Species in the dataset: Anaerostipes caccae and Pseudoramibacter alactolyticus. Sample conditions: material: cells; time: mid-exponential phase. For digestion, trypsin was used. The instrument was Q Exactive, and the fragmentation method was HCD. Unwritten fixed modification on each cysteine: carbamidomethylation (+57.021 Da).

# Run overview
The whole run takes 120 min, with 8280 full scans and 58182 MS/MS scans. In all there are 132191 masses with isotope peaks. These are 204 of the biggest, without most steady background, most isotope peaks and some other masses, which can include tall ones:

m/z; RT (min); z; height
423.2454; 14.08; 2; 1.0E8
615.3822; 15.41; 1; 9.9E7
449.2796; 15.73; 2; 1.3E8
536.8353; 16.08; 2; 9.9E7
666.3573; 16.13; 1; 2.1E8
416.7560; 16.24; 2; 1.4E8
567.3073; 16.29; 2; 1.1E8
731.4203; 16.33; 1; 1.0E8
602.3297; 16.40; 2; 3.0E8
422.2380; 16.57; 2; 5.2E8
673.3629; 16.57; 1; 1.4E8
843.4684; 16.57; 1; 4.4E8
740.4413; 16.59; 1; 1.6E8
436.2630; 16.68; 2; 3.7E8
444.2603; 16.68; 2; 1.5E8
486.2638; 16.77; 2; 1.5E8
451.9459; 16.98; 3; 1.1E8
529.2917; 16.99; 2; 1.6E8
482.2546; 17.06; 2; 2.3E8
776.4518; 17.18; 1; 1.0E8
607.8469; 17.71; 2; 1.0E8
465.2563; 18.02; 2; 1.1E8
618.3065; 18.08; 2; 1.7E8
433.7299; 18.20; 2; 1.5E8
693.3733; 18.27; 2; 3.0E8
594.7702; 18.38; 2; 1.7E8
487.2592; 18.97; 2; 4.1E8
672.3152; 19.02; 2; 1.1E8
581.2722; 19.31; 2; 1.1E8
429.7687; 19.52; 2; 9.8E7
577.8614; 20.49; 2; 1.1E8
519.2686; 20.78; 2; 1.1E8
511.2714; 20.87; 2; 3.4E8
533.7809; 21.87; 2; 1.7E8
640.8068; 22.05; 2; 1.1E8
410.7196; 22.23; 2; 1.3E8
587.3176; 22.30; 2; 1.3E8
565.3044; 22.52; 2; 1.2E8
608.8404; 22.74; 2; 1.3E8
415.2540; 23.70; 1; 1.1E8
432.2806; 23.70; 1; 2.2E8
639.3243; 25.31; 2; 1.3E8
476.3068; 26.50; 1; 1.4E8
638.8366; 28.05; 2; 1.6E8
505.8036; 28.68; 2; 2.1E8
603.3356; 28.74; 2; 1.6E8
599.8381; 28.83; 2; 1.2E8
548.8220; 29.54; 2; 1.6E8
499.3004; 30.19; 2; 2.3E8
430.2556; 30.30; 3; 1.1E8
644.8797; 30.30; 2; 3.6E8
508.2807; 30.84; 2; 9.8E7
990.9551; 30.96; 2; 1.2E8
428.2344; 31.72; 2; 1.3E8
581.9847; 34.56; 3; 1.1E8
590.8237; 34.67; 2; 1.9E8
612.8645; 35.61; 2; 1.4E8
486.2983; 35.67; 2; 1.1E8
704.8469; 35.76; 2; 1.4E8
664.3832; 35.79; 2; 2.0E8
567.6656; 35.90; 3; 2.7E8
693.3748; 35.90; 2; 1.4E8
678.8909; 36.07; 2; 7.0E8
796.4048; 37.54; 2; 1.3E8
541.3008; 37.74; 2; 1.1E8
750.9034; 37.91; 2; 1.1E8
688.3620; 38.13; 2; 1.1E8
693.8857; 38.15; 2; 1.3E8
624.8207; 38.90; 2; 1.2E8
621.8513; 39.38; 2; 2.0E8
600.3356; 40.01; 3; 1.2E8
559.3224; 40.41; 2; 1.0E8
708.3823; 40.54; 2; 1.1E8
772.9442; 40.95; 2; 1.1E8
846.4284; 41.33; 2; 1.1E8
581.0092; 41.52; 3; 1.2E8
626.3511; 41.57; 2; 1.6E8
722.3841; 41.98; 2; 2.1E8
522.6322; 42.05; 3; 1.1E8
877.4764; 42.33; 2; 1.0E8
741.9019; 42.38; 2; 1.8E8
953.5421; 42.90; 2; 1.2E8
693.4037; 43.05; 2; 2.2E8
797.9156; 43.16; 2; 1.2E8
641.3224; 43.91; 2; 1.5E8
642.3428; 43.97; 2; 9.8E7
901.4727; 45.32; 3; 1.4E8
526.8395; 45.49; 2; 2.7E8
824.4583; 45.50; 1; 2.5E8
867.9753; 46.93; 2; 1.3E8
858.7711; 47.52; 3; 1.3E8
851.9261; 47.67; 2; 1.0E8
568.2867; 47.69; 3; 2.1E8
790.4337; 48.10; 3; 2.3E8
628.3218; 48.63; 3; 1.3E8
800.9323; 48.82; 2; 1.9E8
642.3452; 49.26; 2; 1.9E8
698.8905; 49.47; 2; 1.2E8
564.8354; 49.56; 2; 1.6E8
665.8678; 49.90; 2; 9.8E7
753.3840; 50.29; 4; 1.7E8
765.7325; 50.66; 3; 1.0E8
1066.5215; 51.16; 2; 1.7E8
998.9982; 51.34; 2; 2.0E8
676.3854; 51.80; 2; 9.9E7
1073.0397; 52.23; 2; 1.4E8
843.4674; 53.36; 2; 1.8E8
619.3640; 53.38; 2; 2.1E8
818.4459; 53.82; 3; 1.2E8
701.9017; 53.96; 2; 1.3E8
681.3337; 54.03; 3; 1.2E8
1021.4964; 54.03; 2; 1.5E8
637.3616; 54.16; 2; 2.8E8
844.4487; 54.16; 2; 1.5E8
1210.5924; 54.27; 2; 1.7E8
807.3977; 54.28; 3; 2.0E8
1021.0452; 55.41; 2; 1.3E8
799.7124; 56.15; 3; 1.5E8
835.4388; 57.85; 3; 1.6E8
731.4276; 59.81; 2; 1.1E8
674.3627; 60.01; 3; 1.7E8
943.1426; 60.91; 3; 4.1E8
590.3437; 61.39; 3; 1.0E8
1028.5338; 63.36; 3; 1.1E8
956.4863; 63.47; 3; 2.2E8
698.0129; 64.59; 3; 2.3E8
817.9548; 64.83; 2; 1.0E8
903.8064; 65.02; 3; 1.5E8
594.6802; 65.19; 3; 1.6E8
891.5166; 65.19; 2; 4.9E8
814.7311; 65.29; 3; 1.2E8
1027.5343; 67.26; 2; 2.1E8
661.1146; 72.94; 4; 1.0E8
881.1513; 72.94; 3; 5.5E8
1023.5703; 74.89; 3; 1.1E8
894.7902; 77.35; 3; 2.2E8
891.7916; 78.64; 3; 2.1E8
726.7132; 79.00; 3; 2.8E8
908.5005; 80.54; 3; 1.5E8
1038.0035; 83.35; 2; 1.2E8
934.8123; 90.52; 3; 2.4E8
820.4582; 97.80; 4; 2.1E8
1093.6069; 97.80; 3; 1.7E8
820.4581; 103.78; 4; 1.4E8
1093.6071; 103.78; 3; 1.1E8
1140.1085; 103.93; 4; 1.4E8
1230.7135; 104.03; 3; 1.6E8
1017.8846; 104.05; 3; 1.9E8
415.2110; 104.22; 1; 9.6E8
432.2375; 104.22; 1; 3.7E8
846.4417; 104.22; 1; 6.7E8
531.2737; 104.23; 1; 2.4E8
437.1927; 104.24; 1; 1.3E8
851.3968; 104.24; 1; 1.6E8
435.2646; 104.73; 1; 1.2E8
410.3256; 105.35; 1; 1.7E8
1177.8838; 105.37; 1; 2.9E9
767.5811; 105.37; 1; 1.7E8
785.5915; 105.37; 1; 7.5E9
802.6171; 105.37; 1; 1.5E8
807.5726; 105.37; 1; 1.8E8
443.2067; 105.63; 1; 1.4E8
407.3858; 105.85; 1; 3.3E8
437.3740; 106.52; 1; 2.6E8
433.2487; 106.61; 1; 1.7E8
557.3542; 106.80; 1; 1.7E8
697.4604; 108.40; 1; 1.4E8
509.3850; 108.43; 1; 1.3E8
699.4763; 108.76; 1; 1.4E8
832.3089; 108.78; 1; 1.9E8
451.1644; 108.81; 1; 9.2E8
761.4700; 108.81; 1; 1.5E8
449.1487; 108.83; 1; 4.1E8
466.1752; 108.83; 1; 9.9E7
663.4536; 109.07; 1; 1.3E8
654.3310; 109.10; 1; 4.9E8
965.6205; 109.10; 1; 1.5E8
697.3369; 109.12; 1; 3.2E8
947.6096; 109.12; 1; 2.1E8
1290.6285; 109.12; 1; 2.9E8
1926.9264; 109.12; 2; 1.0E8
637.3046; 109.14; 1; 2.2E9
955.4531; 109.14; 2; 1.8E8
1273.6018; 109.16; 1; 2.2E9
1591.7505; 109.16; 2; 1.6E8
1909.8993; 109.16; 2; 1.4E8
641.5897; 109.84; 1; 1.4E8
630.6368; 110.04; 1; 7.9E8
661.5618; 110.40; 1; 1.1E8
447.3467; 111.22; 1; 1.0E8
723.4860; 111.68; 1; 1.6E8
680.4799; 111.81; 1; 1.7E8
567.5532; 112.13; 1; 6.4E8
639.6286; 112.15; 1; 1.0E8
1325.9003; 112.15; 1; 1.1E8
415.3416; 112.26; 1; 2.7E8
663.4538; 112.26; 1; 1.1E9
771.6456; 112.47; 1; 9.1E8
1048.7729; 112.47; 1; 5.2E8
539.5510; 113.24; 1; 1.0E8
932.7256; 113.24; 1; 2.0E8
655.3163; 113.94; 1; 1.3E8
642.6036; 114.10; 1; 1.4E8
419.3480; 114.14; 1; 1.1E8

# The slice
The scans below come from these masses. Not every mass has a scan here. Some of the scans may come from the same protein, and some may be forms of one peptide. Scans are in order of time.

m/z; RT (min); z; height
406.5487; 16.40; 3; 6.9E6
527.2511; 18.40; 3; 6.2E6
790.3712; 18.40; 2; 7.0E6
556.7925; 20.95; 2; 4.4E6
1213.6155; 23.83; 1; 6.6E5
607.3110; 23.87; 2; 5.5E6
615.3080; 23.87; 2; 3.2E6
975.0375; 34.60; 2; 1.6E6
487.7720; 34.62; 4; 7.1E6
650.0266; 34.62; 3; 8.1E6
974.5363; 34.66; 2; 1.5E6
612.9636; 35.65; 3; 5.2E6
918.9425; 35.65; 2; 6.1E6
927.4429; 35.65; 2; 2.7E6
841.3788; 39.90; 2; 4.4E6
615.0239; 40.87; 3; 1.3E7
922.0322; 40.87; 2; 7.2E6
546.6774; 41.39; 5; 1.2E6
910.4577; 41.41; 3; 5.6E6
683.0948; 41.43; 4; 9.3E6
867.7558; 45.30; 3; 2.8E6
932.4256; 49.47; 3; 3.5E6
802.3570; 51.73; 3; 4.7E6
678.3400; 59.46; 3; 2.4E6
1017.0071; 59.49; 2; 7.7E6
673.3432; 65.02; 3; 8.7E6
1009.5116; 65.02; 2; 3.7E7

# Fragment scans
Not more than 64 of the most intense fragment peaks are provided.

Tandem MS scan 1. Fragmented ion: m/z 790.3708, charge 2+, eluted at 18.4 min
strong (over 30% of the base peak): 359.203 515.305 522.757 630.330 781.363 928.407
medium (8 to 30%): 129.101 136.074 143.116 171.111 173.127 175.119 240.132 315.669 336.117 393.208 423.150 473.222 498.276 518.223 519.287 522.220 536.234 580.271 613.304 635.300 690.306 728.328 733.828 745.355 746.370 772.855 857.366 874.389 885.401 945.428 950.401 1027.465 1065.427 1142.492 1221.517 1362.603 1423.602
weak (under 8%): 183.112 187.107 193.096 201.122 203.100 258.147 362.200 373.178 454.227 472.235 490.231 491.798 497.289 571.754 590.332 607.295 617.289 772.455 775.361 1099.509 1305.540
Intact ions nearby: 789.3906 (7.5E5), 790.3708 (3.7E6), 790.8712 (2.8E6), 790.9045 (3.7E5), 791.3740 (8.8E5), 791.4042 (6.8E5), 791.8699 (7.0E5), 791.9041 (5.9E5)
Assigned peaks:
y1 +R 175.119
y3 +PS 359.203
y4 +R 515.305
y5 +D 630.330
y6 +D 745.355
y7 +E 874.389
y8 +A 945.428
y8++ 473.222
y9++ +V 522.757
y10++ +D 580.271
y12++ +GY 690.306
y13++ +S 733.828
b2 +LS 201.122
b3 +G 258.147
b5 +YD 536.234
b6 +V 635.300
b9 +AED 950.401
b10 +D 1065.427
b11 +R 1221.517
y4-H2O 497.289
y4-NH3 498.276
y5-NH3 613.304
y6-NH3 728.328
y7-NH3 857.366
y8-NH3 928.407
y9-NH3 1027.465
y10-NH3 1142.492
y10-NH3++ 571.754
y12-NH3 1362.603
b2-H2O 183.112
b3-H2O 240.132
b5-H2O 518.223
b6-H2O 617.289
a2 173.127
precursor-H2O++ 781.363
internal VA-CO 143.116
internal VA 171.111
internal GYD 336.117
internal SGYD 423.150
immonium Y 136.074
Sequence: LSGYDVAEDDRPSR (prob. 0.99)

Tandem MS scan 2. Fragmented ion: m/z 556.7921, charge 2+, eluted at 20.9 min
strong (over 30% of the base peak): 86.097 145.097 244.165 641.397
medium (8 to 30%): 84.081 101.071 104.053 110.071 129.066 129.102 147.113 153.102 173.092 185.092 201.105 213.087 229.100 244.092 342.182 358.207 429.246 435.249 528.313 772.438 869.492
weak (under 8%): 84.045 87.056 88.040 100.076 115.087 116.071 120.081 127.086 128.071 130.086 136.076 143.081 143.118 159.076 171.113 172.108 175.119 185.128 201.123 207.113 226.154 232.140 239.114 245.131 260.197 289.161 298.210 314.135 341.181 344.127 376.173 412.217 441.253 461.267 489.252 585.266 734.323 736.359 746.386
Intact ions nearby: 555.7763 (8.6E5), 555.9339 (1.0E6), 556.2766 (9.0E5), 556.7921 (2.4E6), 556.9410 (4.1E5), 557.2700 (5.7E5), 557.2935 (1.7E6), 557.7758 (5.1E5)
Assigned peaks:
y1 +K 147.113
y2 +P 244.165
y3 +N 358.207
y4 +A 429.246
y5 +V 528.313
y6 +L 641.397
y7 +M 772.438
y8 +P 869.492
y8++ 435.249
b2 +AG 129.066
b3 +D 244.092
b6 +PML 585.266
y1-H2O 129.102
y1-NH3 130.086
y2-H2O 226.154
y3-NH3 341.181
y4-NH3 412.217
a2 101.071
internal VA-CO 143.118
internal VA 171.113
internal DP-CO 185.092
internal PM-CO 201.105
internal DP 213.087
internal PM 229.100
internal ML 245.131
internal PML 342.182
internal DPM 344.127
internal PMLV 441.253
immonium K-NH3 84.081
immonium L/I 86.097
immonium N 87.056
immonium D 88.040
immonium M 104.053
Sequence: AGDPMLVANPK (prob. 0.99)

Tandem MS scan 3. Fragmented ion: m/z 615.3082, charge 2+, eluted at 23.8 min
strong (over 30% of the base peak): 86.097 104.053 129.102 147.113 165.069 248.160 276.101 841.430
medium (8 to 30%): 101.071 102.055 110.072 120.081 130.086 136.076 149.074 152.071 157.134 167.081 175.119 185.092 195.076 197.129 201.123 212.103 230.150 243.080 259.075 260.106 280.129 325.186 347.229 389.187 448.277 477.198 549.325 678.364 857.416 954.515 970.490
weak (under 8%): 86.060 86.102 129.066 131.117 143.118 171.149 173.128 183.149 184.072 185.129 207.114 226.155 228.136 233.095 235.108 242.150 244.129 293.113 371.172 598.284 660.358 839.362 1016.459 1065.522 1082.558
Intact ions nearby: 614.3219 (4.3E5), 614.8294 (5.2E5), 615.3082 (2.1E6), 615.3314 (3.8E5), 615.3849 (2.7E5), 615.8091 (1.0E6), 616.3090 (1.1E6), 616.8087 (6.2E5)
Assigned peaks:
y1 +K 147.113
y2 +T 248.160
y3 +V 347.229
y4 +T 448.277
y5 +T 549.325
y6 +E 678.364
y7 +Y 841.430
y8 +L 954.515
b2 +M(ox)Q 276.101
b3 +L 389.187
y1-H2O 129.102
y1-NH3 130.086
y2-H2O 230.150
y6-H2O 660.358
b2-CH4SO 212.103
b2-NH3 259.075
b3-CH4SO 325.186
b3-H2O 371.172
internal TV-CO 173.128
internal TV 201.123
internal QL 242.150
internal YE 293.113
immonium L/I 86.097
immonium Q 101.071
immonium E 102.055
immonium M 104.053
immonium Y 136.076
Sequence: M(ox)QLYETTVTK (prob. 0.99)

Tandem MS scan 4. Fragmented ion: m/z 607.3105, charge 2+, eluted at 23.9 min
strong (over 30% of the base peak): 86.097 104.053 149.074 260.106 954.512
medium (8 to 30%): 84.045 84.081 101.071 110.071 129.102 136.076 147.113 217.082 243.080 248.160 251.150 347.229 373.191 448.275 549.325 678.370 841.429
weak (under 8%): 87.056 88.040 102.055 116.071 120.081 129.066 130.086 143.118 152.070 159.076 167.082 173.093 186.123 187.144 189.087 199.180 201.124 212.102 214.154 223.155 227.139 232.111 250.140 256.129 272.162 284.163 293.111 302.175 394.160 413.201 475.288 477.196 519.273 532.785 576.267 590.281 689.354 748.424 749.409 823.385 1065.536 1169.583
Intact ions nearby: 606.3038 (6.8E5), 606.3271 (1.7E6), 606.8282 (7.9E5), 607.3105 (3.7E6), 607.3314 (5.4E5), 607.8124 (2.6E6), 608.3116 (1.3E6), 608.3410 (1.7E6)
Against scan 3, the neutral mass is about 16.00 Da lighter. Recurring here: scan 3's y1, y2, y3, y4, y5, y6, y7 and y8. Shifted by that mass: that scan's b2 to 260.106, b3 to 373.191.
Assigned peaks:
y1 +K 147.113
y2 +T 248.160
y3 +V 347.229
y4 +T 448.275
y5 +T 549.325
y6 +E 678.370
y7 +Y 841.429
y8 +L 954.512
b2 +MQ 260.106
b3 +L 373.191
y1-H2O 129.102
y1-NH3 130.086
y9-NH3 1065.536
y9-H2O++ 532.785
b2-NH3 243.080
a2 232.111
internal TV 201.124
internal YE 293.111
internal YET 394.160
immonium E-H2O 84.045
immonium K-NH3 84.081
immonium L/I 86.097
immonium Q 101.071
immonium E 102.055
immonium M 104.053
immonium Y 136.076
Sequence: MQLYETTVTK (prob. 0.99)

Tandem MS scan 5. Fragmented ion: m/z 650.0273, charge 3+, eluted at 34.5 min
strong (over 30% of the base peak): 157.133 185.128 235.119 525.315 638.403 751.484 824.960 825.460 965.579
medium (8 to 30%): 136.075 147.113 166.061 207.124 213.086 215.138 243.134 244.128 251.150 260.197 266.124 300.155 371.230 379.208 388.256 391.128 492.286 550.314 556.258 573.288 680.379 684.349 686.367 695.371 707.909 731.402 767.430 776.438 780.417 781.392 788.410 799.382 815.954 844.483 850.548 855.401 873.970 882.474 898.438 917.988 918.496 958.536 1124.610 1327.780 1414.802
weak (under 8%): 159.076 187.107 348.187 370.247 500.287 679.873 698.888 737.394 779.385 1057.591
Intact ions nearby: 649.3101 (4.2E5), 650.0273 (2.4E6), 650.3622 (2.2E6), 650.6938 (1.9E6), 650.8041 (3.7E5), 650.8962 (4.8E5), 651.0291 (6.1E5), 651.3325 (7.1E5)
Assigned peaks:
y1 +K 147.113
y2 +L 260.197
y3 +Q 388.256
y4 +H 525.315
y5 +L 638.403
y6 +L 751.484
y7 +V 850.548
y8 +D 965.579
y11 +SFK 1327.780
y12 +S 1414.802
y12++ 707.909
y13++ +H 776.438
y14++ +P 824.960
y14+++ 550.314
y15++ +D 882.474
y16++ +A 917.988
b2 +IA 185.128
b3 +D 300.155
b8 855.401
y3-H2O 370.247
y3-NH3 371.230
y13-H2O++ 767.430
y14-H2O++ 815.954
y15-NH3++ 873.970
a2 157.133
internal PH-CO 207.124
internal DP 213.086
internal PH 235.119
internal KD 244.128
internal LH 251.150
internal HQ 266.124
internal LHQ 379.208
internal PHSSFK 684.349
y14++ isotope 825.460
y16++ isotope 918.496
Sequence: IADPHSSFKDVLLHQLK (prob. 0.99)

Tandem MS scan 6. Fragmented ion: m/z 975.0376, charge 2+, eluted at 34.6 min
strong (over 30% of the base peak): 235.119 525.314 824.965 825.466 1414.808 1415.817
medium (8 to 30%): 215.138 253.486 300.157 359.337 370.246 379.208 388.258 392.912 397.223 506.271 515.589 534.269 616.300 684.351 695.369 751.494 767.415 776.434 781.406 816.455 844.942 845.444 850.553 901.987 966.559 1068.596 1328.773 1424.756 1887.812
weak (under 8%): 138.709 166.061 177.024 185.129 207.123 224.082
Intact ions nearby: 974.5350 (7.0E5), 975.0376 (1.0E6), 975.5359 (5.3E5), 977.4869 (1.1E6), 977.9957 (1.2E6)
Assigned peaks:
y3 +QLK 388.258
y4 +H 525.314
y6 +LL 751.494
y7 +V 850.553
y12 1414.808
y13++ +H 776.434
y14++ +P 824.965
b2 +IA 185.129
b3 +D 300.157
b5 +PH 534.269
b15++ 844.942
y3-H2O 370.246
y14-NH3++ 816.455
a5 506.271
internal LHQ 379.208
internal PHSSFK 684.351
y14++ isotope 825.466
b15++ isotope 845.444
y12 isotope 1415.817
Sequence: IADPHSSFKDVLLHQLK as its M+1 isotope (prob. 0.99)

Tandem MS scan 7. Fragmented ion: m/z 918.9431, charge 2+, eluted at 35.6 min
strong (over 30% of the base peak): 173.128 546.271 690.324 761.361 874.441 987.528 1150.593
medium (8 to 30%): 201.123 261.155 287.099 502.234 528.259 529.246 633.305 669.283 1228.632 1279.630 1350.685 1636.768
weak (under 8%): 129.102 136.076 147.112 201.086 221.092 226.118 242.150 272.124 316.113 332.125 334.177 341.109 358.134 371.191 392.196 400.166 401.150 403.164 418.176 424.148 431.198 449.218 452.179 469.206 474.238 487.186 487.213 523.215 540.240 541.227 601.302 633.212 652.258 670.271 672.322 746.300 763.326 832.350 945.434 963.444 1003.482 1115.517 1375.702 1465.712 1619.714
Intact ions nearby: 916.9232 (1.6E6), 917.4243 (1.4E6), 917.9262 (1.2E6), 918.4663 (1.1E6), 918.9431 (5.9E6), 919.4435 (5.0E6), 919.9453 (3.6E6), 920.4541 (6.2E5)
Assigned peaks:
y1 +K 147.112
y2 +N 261.155
y3 +M 392.196
y4 +G 449.218
y5 +P 546.271
y6 +S 633.305
y7 +G 690.324
y8 +A 761.361
y9 +I 874.441
y10 +L 987.528
y11 +Y 1150.593
y12 +E 1279.630
y13 +A 1350.685
y14 +D 1465.712
y16 +GN 1636.768
b2 +TV 201.123
b5 +GND 487.213
b9 963.444
y1-H2O 129.102
y5-NH3 529.246
y7-H2O 672.322
b5-H2O 469.206
b6-H2O 540.240
b6-NH3 541.227
b7-H2O 669.283
b7-NH3 670.271
b8-H2O 832.350
b9-H2O 945.434
a2 173.128
internal AE 201.086
internal IAG 242.150
internal GND 287.099
internal DAE 316.113
internal GNDA 358.134
internal PGMN 400.166
immonium Y 136.076
Sequence: TVGNDAEYLIAGSPGMNK (prob. 0.99)

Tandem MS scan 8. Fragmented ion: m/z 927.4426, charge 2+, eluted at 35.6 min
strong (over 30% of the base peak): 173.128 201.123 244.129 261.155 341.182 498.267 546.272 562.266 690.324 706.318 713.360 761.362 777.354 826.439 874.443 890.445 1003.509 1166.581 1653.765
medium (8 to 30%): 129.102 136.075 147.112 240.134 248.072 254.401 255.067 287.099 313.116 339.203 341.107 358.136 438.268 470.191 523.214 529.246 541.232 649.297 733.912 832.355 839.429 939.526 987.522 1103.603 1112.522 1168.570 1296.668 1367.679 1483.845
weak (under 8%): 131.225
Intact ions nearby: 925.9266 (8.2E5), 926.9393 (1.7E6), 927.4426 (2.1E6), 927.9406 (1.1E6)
Assigned peaks:
y1 +K 147.112
y2 +N 261.155
y5 +P(ox)GM 562.266
y6 +S 649.297
y7 +G 706.318
y8 +A 777.354
y9 +I 890.445
y11 +YL 1166.581
b2 +TV 201.123
y1-H2O 129.102
y2-NH3 244.129
b3-H2O 240.134
b5-NH3 470.191
a2 173.128
internal GND 287.099
internal GNDA 358.136
immonium Y 136.075
Sequence: TVGNDAEYLIAGSP(ox)GMNK as its M+1 isotope (prob. 0.85); alternatively TVGNDAEYLIAGSPGM(ox)NK as its M+1 isotope (prob. 0.15)

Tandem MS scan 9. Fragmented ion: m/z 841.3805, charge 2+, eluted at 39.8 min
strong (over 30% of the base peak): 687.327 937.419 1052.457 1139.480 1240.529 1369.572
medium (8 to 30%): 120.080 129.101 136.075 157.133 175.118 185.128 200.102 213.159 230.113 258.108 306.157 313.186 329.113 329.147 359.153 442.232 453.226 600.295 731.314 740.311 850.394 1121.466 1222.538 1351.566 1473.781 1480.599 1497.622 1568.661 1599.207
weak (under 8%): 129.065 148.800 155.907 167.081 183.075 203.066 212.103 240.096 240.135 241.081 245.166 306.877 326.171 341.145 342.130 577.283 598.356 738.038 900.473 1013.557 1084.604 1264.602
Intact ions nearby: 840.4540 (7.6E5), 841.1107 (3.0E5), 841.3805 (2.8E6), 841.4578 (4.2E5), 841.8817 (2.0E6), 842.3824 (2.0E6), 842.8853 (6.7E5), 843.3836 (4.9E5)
Assigned peaks:
y1 +R 175.118
y2 +M 306.157
y3 +F 453.226
y4 +F 600.295
y5 +S 687.327
y6 +Y 850.394
y7 +S 937.419
y8 +D 1052.457
y9 +S 1139.480
y10 +T 1240.529
y11 +E 1369.572
y12 +Q 1497.622
y13 +A 1568.661
b2 +IA 185.128
b3 +Q 313.186
b4 +E 442.232
y9-H2O 1121.466
y11-H2O 1351.566
y12-NH3 1480.599
y12-H2O++ 740.311
a2 157.133
internal AQ 200.102
internal SD 203.066
internal QE-CO 230.113
internal QE-H2O 240.096
internal QE 258.108
internal AQE 329.147
internal QET-H2O 341.145
internal QET 359.153
immonium F 120.080
immonium Y 136.075
Sequence: IAQETSDSYSFFMR (prob. 0.99)

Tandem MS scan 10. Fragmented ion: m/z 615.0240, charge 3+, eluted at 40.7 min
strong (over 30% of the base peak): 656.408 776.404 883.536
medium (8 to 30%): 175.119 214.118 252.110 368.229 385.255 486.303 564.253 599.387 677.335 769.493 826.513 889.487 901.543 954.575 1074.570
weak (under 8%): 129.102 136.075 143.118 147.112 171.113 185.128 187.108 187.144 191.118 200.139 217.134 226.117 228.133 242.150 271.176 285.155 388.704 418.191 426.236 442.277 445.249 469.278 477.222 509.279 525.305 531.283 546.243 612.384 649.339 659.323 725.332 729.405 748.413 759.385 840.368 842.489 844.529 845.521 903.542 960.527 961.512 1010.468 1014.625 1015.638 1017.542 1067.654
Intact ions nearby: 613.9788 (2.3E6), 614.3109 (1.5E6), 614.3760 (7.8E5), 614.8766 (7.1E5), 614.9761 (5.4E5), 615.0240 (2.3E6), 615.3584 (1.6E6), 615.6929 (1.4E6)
Assigned peaks:
y1 +R 175.119
y3 +PI 385.255
y4 +T 486.303
y5 +I 599.387
y6 +G 656.408
y7 +I 769.493
y8 +G 826.513
y9 +G 883.536
y9++ 442.277
y10 +A 954.575
y11 +I 1067.654
b2 +NH 252.110
b4 +PQ 477.222
b5 +S 564.253
b6 +L 677.335
b7 +V 776.404
b7++ 388.704
b8 +I 889.487
b8++ 445.249
b9 +A 960.527
b10 +G 1017.542
b10++ 509.279
b11 +G 1074.570
y2-NH3 271.176
y3-NH3 368.229
y4-NH3 469.278
b5-H2O 546.243
b6-H2O 659.323
b7-NH3 759.385
a6 649.339
a7 748.413
internal GI-CO 143.118
internal GI 171.113
internal IA 185.128
internal PQ 226.117
internal GGI 228.133
internal IAG 242.150
internal GGIG 285.155
internal PQSL 426.236
internal PQSLV 525.305
Sequence: NHPQSLVIAGGIGITPIR (prob. 0.99)

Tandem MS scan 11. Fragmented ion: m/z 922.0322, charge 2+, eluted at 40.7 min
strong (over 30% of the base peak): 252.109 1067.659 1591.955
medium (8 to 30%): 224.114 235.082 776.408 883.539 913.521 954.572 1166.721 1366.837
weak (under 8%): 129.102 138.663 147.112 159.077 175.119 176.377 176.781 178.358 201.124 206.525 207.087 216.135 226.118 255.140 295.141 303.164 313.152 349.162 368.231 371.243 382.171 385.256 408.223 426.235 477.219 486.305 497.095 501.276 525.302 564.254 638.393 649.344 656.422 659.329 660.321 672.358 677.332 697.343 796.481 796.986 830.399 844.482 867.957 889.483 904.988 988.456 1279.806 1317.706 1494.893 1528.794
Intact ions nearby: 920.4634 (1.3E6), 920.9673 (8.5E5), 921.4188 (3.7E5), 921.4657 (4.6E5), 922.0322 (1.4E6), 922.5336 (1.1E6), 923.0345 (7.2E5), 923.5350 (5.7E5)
The same neutral mass as scan 10, in a different charge state and at about the same time. The peaks in common include that scan's b7, b8, y1, y3, y4, y9, y10 and y11.
Assigned peaks:
y1 +R 175.119
y3 +PI 385.256
y4 +T 486.305
y9 883.539
y10 +A 954.572
y11 +I 1067.659
y12 +V 1166.721
y13 +L 1279.806
y14 +S 1366.837
y15 +Q 1494.893
y16 +P 1591.955
y16++ 796.481
b2 +NH 252.109
b3 +P 349.162
b4 +Q 477.219
b5 +S 564.254
b6 +L 677.332
b7 +V 776.408
b8 +I 889.483
y3-NH3 368.231
y6-H2O 638.393
b2-NH3 235.082
b6-H2O 659.329
b6-NH3 660.321
a2 224.114
a6 649.344
precursor-NH3++ 913.521
internal SL 201.124
internal PQ 226.118
internal PQS-H2O 295.141
internal PQS 313.152
internal PQSL 426.235
internal PQSLV 525.302
y16++ isotope 796.986
Sequence: NHPQSLVIAGGIGITPIR (prob. 0.99)

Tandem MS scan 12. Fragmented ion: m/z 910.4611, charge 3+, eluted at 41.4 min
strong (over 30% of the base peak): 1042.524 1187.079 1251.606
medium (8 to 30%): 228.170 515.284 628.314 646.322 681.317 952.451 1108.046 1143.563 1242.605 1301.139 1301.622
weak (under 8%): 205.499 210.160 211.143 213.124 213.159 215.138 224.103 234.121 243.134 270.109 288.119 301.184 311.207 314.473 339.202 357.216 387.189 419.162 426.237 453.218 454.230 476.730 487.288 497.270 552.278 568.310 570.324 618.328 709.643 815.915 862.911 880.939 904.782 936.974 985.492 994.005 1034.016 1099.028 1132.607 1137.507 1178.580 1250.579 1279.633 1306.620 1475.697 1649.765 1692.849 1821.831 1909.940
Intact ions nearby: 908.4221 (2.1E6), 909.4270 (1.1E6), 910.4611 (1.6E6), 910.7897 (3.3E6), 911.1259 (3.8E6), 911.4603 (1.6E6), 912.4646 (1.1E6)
Assigned peaks:
y4 552.278
y5 +E 681.317
y7 +RD 952.451
y7++ 476.730
y13++ 815.915
y15++ +LE 936.974
y16++ +N 994.005
y17++ +P 1042.524
y18++ +M 1108.046
y19++ +A 1143.563
y20++ +S 1187.079
y21++ +E 1251.606
y22++ +V 1301.139
b2 +KV 228.170
b3 +E 357.216
b5 +SA 515.284
b6 +M 646.322
y10-NH3 1250.579
y16-NH3++ 985.492
y17-NH3++ 1034.016
y18-H2O++ 1099.028
y20-NH3++ 1178.580
y21-H2O++ 1242.605
b2-H2O 210.160
b2-NH3 211.143
b3-H2O 339.202
b4-H2O 426.237
b5-H2O 497.270
b6-H2O 628.314
b16-NH3++ 880.939
a5 487.288
a6 618.328
precursor-NH3+++ 904.782
internal LE-CO 215.138
internal LE 243.134
internal ESA-H2O 270.109
internal ESA 288.119
internal VESA 387.189
internal ESAM 419.162
internal PNLE 454.230
Sequence: KVESAMPNLELHLISDRDEFTER (prob. 0.99)

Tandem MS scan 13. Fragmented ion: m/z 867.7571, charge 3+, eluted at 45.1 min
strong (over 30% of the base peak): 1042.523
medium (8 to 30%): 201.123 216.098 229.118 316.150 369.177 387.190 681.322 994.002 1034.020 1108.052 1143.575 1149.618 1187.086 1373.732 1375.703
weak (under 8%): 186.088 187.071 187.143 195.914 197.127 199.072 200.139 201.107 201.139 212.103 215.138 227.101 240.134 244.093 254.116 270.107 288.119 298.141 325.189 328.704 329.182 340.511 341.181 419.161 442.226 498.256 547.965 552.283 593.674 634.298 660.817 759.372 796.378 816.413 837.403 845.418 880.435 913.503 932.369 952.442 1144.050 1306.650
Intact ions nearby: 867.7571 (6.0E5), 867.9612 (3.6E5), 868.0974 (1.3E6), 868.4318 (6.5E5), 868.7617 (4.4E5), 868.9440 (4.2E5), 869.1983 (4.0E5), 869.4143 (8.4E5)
Relative to scan 12, the neutral mass is about 128.11 Da lighter. The peaks in common include scan 12's y4, y5, y7, y16++, y17++, y18++, y19++ and y20++.
Assigned peaks:
y4 552.283
y5 +E 681.322
y7 +RD 952.442
y10++ +ISD 634.298
y12++ +HL 759.372
y14++ +EL 880.435
y16++ +NL 994.002
y17++ +P 1042.523
y18++ +M 1108.052
y19++ +A 1143.575
y20++ +S 1187.086
b2 +VE 229.118
b3 +S 316.150
b4 +A 387.190
y17-NH3++ 1034.020
b3-H2O 298.141
b4-H2O 369.177
b15-H2O++ 816.413
a2 201.123
internal PN 212.103
internal ESA-H2O 270.107
internal ESA 288.119
internal PNL 325.189
internal ESAM 419.161
Sequence: VESAMPNLELHLISDRDEFTER (prob. 0.99)

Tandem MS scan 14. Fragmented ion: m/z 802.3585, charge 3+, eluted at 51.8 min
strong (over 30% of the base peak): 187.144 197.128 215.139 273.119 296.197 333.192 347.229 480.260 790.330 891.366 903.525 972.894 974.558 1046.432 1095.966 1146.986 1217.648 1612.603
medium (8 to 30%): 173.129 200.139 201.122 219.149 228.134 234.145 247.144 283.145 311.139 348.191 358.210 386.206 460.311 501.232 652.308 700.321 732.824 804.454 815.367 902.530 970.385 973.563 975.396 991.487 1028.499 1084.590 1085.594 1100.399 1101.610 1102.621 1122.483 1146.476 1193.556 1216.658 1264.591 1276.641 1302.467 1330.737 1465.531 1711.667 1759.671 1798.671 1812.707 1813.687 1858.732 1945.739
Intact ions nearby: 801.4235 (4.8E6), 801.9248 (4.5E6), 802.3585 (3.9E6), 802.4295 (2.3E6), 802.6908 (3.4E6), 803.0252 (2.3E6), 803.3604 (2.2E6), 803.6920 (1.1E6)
Assigned peaks:
y2 +WK 333.192
y3 +F 480.260
y5 +GD 652.308
y6 +Y 815.367
y7 +C 975.396
y8 +F 1122.483
y11++ +RGE 732.824
y12++ +D 790.330
y14++ +SD 891.366
y15++ +Y 972.894
y16++ +F 1046.432
y17++ +V 1095.966
y18++ +T 1146.476
b2 +IT 215.139
b2-H2O 197.128
b3-H2O 296.197
a2 187.144
internal TV-CO 173.129
internal TV 201.122
internal VF-CO 219.149
internal VF 247.144
internal FY-CO 283.145
internal FY 311.139
internal TVF 348.191
y18++ isotope 1146.986
Sequence: ITVFYSDDRGEFCYGDFWK (prob. 0.99)

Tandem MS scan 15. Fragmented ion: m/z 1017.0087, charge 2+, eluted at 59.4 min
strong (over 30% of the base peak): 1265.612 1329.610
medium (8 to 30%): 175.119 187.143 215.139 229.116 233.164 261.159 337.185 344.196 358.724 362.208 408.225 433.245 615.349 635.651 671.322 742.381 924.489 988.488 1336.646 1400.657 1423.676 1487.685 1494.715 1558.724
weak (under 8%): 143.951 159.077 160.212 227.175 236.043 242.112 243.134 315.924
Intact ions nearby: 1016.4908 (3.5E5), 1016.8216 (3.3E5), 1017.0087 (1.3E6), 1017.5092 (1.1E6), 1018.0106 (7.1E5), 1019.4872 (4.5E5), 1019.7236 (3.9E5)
Assigned peaks:
y1 +R 175.119
y5 671.322
y8 +GFL 988.488
y11 +PED 1329.610
y12 +A 1400.657
y13 +S 1487.685
y14 +A 1558.724
b2 +IF 261.159
b3 +T 362.208
y8-CH4SO 924.489
y11-CH4SO 1265.612
y12-CH4SO 1336.646
y14-CH4SO 1494.715
b3-H2O 344.196
b6-H2O 615.349
a2 233.164
internal AS 159.077
internal TI-CO 187.143
internal TI 215.139
internal FTIA 433.245
Sequence: IFTIASAPEDGFLM(ox)FTTR (prob. 0.99)

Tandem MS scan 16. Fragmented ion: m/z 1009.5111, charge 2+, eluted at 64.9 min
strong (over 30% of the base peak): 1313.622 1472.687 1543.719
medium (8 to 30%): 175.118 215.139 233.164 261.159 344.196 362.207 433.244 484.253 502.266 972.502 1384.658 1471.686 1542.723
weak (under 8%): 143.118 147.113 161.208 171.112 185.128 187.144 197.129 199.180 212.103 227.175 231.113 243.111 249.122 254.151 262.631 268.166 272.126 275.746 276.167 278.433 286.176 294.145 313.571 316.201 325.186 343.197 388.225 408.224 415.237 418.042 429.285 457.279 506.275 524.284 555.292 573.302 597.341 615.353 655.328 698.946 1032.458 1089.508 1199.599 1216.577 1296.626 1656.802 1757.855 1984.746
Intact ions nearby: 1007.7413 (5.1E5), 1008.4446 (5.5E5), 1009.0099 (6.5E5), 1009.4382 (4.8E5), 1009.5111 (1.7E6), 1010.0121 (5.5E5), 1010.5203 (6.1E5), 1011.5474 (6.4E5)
Assigned peaks:
y1 +R 175.118
y2 +T 276.167
y4 +FT 524.284
y5 +M 655.328
y8 +GFL 972.502
y10 +ED 1216.577
y11 +P 1313.622
y12 +A 1384.658
y13 +S 1471.686
y14 +A 1542.723
b2 +IF 261.159
b3 +T 362.207
y4-H2O 506.275
b3-H2O 344.196
b4-H2O 457.279
b6-H2O 615.353
a2 233.164
internal IA 185.128
internal TI-CO 187.144
internal TI-H2O 197.129
internal TI 215.139
internal FT-H2O 231.113
internal FT 249.122
internal TIA-H2O 268.166
internal TIA 286.176
internal IASA 343.197
internal FTIA 433.244
y13 isotope 1472.687
y14 isotope 1543.719
Sequence: IFTIASAPEDGFLMFTTR as its M+1 isotope (prob. 0.99)

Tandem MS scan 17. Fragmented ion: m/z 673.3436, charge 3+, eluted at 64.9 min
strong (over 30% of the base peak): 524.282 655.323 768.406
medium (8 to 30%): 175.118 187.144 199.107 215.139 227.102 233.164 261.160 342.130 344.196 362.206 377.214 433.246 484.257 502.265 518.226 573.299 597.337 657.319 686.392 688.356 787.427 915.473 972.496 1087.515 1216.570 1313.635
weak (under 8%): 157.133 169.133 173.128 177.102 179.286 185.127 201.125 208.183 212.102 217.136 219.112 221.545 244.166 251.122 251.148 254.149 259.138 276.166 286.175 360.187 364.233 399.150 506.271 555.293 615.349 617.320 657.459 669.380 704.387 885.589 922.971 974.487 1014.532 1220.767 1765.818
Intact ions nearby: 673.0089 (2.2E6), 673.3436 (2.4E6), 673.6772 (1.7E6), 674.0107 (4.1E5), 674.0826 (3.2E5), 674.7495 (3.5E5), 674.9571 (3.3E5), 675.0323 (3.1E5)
Assigned peaks:
y1 +R 175.118
y2 +T 276.166
y3 +T 377.214
y4 +F 524.282
y5 +M 655.323
y6 +L 768.406
y7 +F 915.473
y8 +G 972.496
y9 +D 1087.515
y10 +E 1216.570
y11++ +P 657.319
b2 +IF 261.160
b3 +T 362.206
y2-NH3 259.138
y3-NH3 360.187
y4-H2O 506.271
b3-H2O 344.196
b6-H2O 615.349
b7-H2O 686.392
a2 233.164
internal IA-CO 157.133
internal IA 185.127
internal TI-CO 187.144
internal PE-CO 199.107
internal TI 215.139
internal PE 227.102
internal TIA 286.175
internal PED 342.130
internal PEDG 399.150
internal FTIA 433.246
Sequence: IFTIASAPEDGFLMFTTR as its M+1 isotope (prob. 0.99)

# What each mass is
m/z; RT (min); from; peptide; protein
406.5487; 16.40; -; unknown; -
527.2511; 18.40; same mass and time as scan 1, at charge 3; LSGYDVAEDDRPSR; Oxidoreductase NAD-binding domain protein (E6MID5)
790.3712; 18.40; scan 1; LSGYDVAEDDRPSR; Oxidoreductase NAD-binding domain protein (E6MID5)
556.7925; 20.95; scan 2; AGDPMLVANPK; Oxidoreductase NAD-binding domain protein (E6MID5)
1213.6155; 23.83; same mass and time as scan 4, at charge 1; MQLYETTVTK; Oxidoreductase NAD-binding domain protein (E6MID5)
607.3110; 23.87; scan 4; MQLYETTVTK; Oxidoreductase NAD-binding domain protein (E6MID5)
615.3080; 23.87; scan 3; M(ox)QLYETTVTK; Oxidoreductase NAD-binding domain protein (E6MID5)
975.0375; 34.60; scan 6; IADPHSSFKDVLLHQLK as its M+1 isotope; Oxidoreductase NAD-binding domain protein (E6MID5)
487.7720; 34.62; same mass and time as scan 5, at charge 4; IADPHSSFKDVLLHQLK; Oxidoreductase NAD-binding domain protein (E6MID5)
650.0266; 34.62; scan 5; IADPHSSFKDVLLHQLK; Oxidoreductase NAD-binding domain protein (E6MID5)
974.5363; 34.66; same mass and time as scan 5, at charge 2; IADPHSSFKDVLLHQLK; Oxidoreductase NAD-binding domain protein (E6MID5)
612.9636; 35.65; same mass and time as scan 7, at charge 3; TVGNDAEYLIAGSPGMNK; Oxidoreductase NAD-binding domain protein (E6MID5)
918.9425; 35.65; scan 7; TVGNDAEYLIAGSPGMNK; Oxidoreductase NAD-binding domain protein (E6MID5)
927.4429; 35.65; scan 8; TVGNDAEYLIAGSP(ox)GMNK as its M+1 isotope (site uncertain); Oxidoreductase NAD-binding domain protein (E6MID5)
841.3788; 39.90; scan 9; IAQETSDSYSFFMR; Oxidoreductase NAD-binding domain protein (E6MID5)
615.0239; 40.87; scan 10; NHPQSLVIAGGIGITPIR; Oxidoreductase NAD-binding domain protein (E6MID5)
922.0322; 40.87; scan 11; NHPQSLVIAGGIGITPIR; Oxidoreductase NAD-binding domain protein (E6MID5)
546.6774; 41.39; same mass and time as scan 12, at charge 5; KVESAMPNLELHLISDRDEFTER; Oxidoreductase NAD-binding domain protein (E6MID5)
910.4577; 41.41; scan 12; KVESAMPNLELHLISDRDEFTER; Oxidoreductase NAD-binding domain protein (E6MID5)
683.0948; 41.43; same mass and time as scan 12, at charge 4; KVESAMPNLELHLISDRDEFTER; Oxidoreductase NAD-binding domain protein (E6MID5)
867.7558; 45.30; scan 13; VESAMPNLELHLISDRDEFTER; Oxidoreductase NAD-binding domain protein (E6MID5)
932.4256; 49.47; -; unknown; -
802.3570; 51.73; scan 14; ITVFYSDDRGEFCYGDFWK; Oxidoreductase NAD-binding domain protein (E6MID5)
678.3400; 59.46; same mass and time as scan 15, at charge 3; IFTIASAPEDGFLM(ox)FTTR; Oxidoreductase NAD-binding domain protein (E6MID5)
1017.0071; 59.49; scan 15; IFTIASAPEDGFLM(ox)FTTR; Oxidoreductase NAD-binding domain protein (E6MID5)
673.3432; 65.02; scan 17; IFTIASAPEDGFLMFTTR as its M+1 isotope; Oxidoreductase NAD-binding domain protein (E6MID5)
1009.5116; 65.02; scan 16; IFTIASAPEDGFLMFTTR as its M+1 isotope; Oxidoreductase NAD-binding domain protein (E6MID5)

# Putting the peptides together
- Scans 1, 2, 3, 4, 5, 6, 7, 8, 9, 10, 11, 12, 13, 14, 15, 16 and 17: 11 peptides of Oxidoreductase NAD-binding domain protein (HMP0721_1770, E6MID5). These scans cover residues 1-24, 41-100, 108-125, 142-183 and 190-207 of its 231 residues.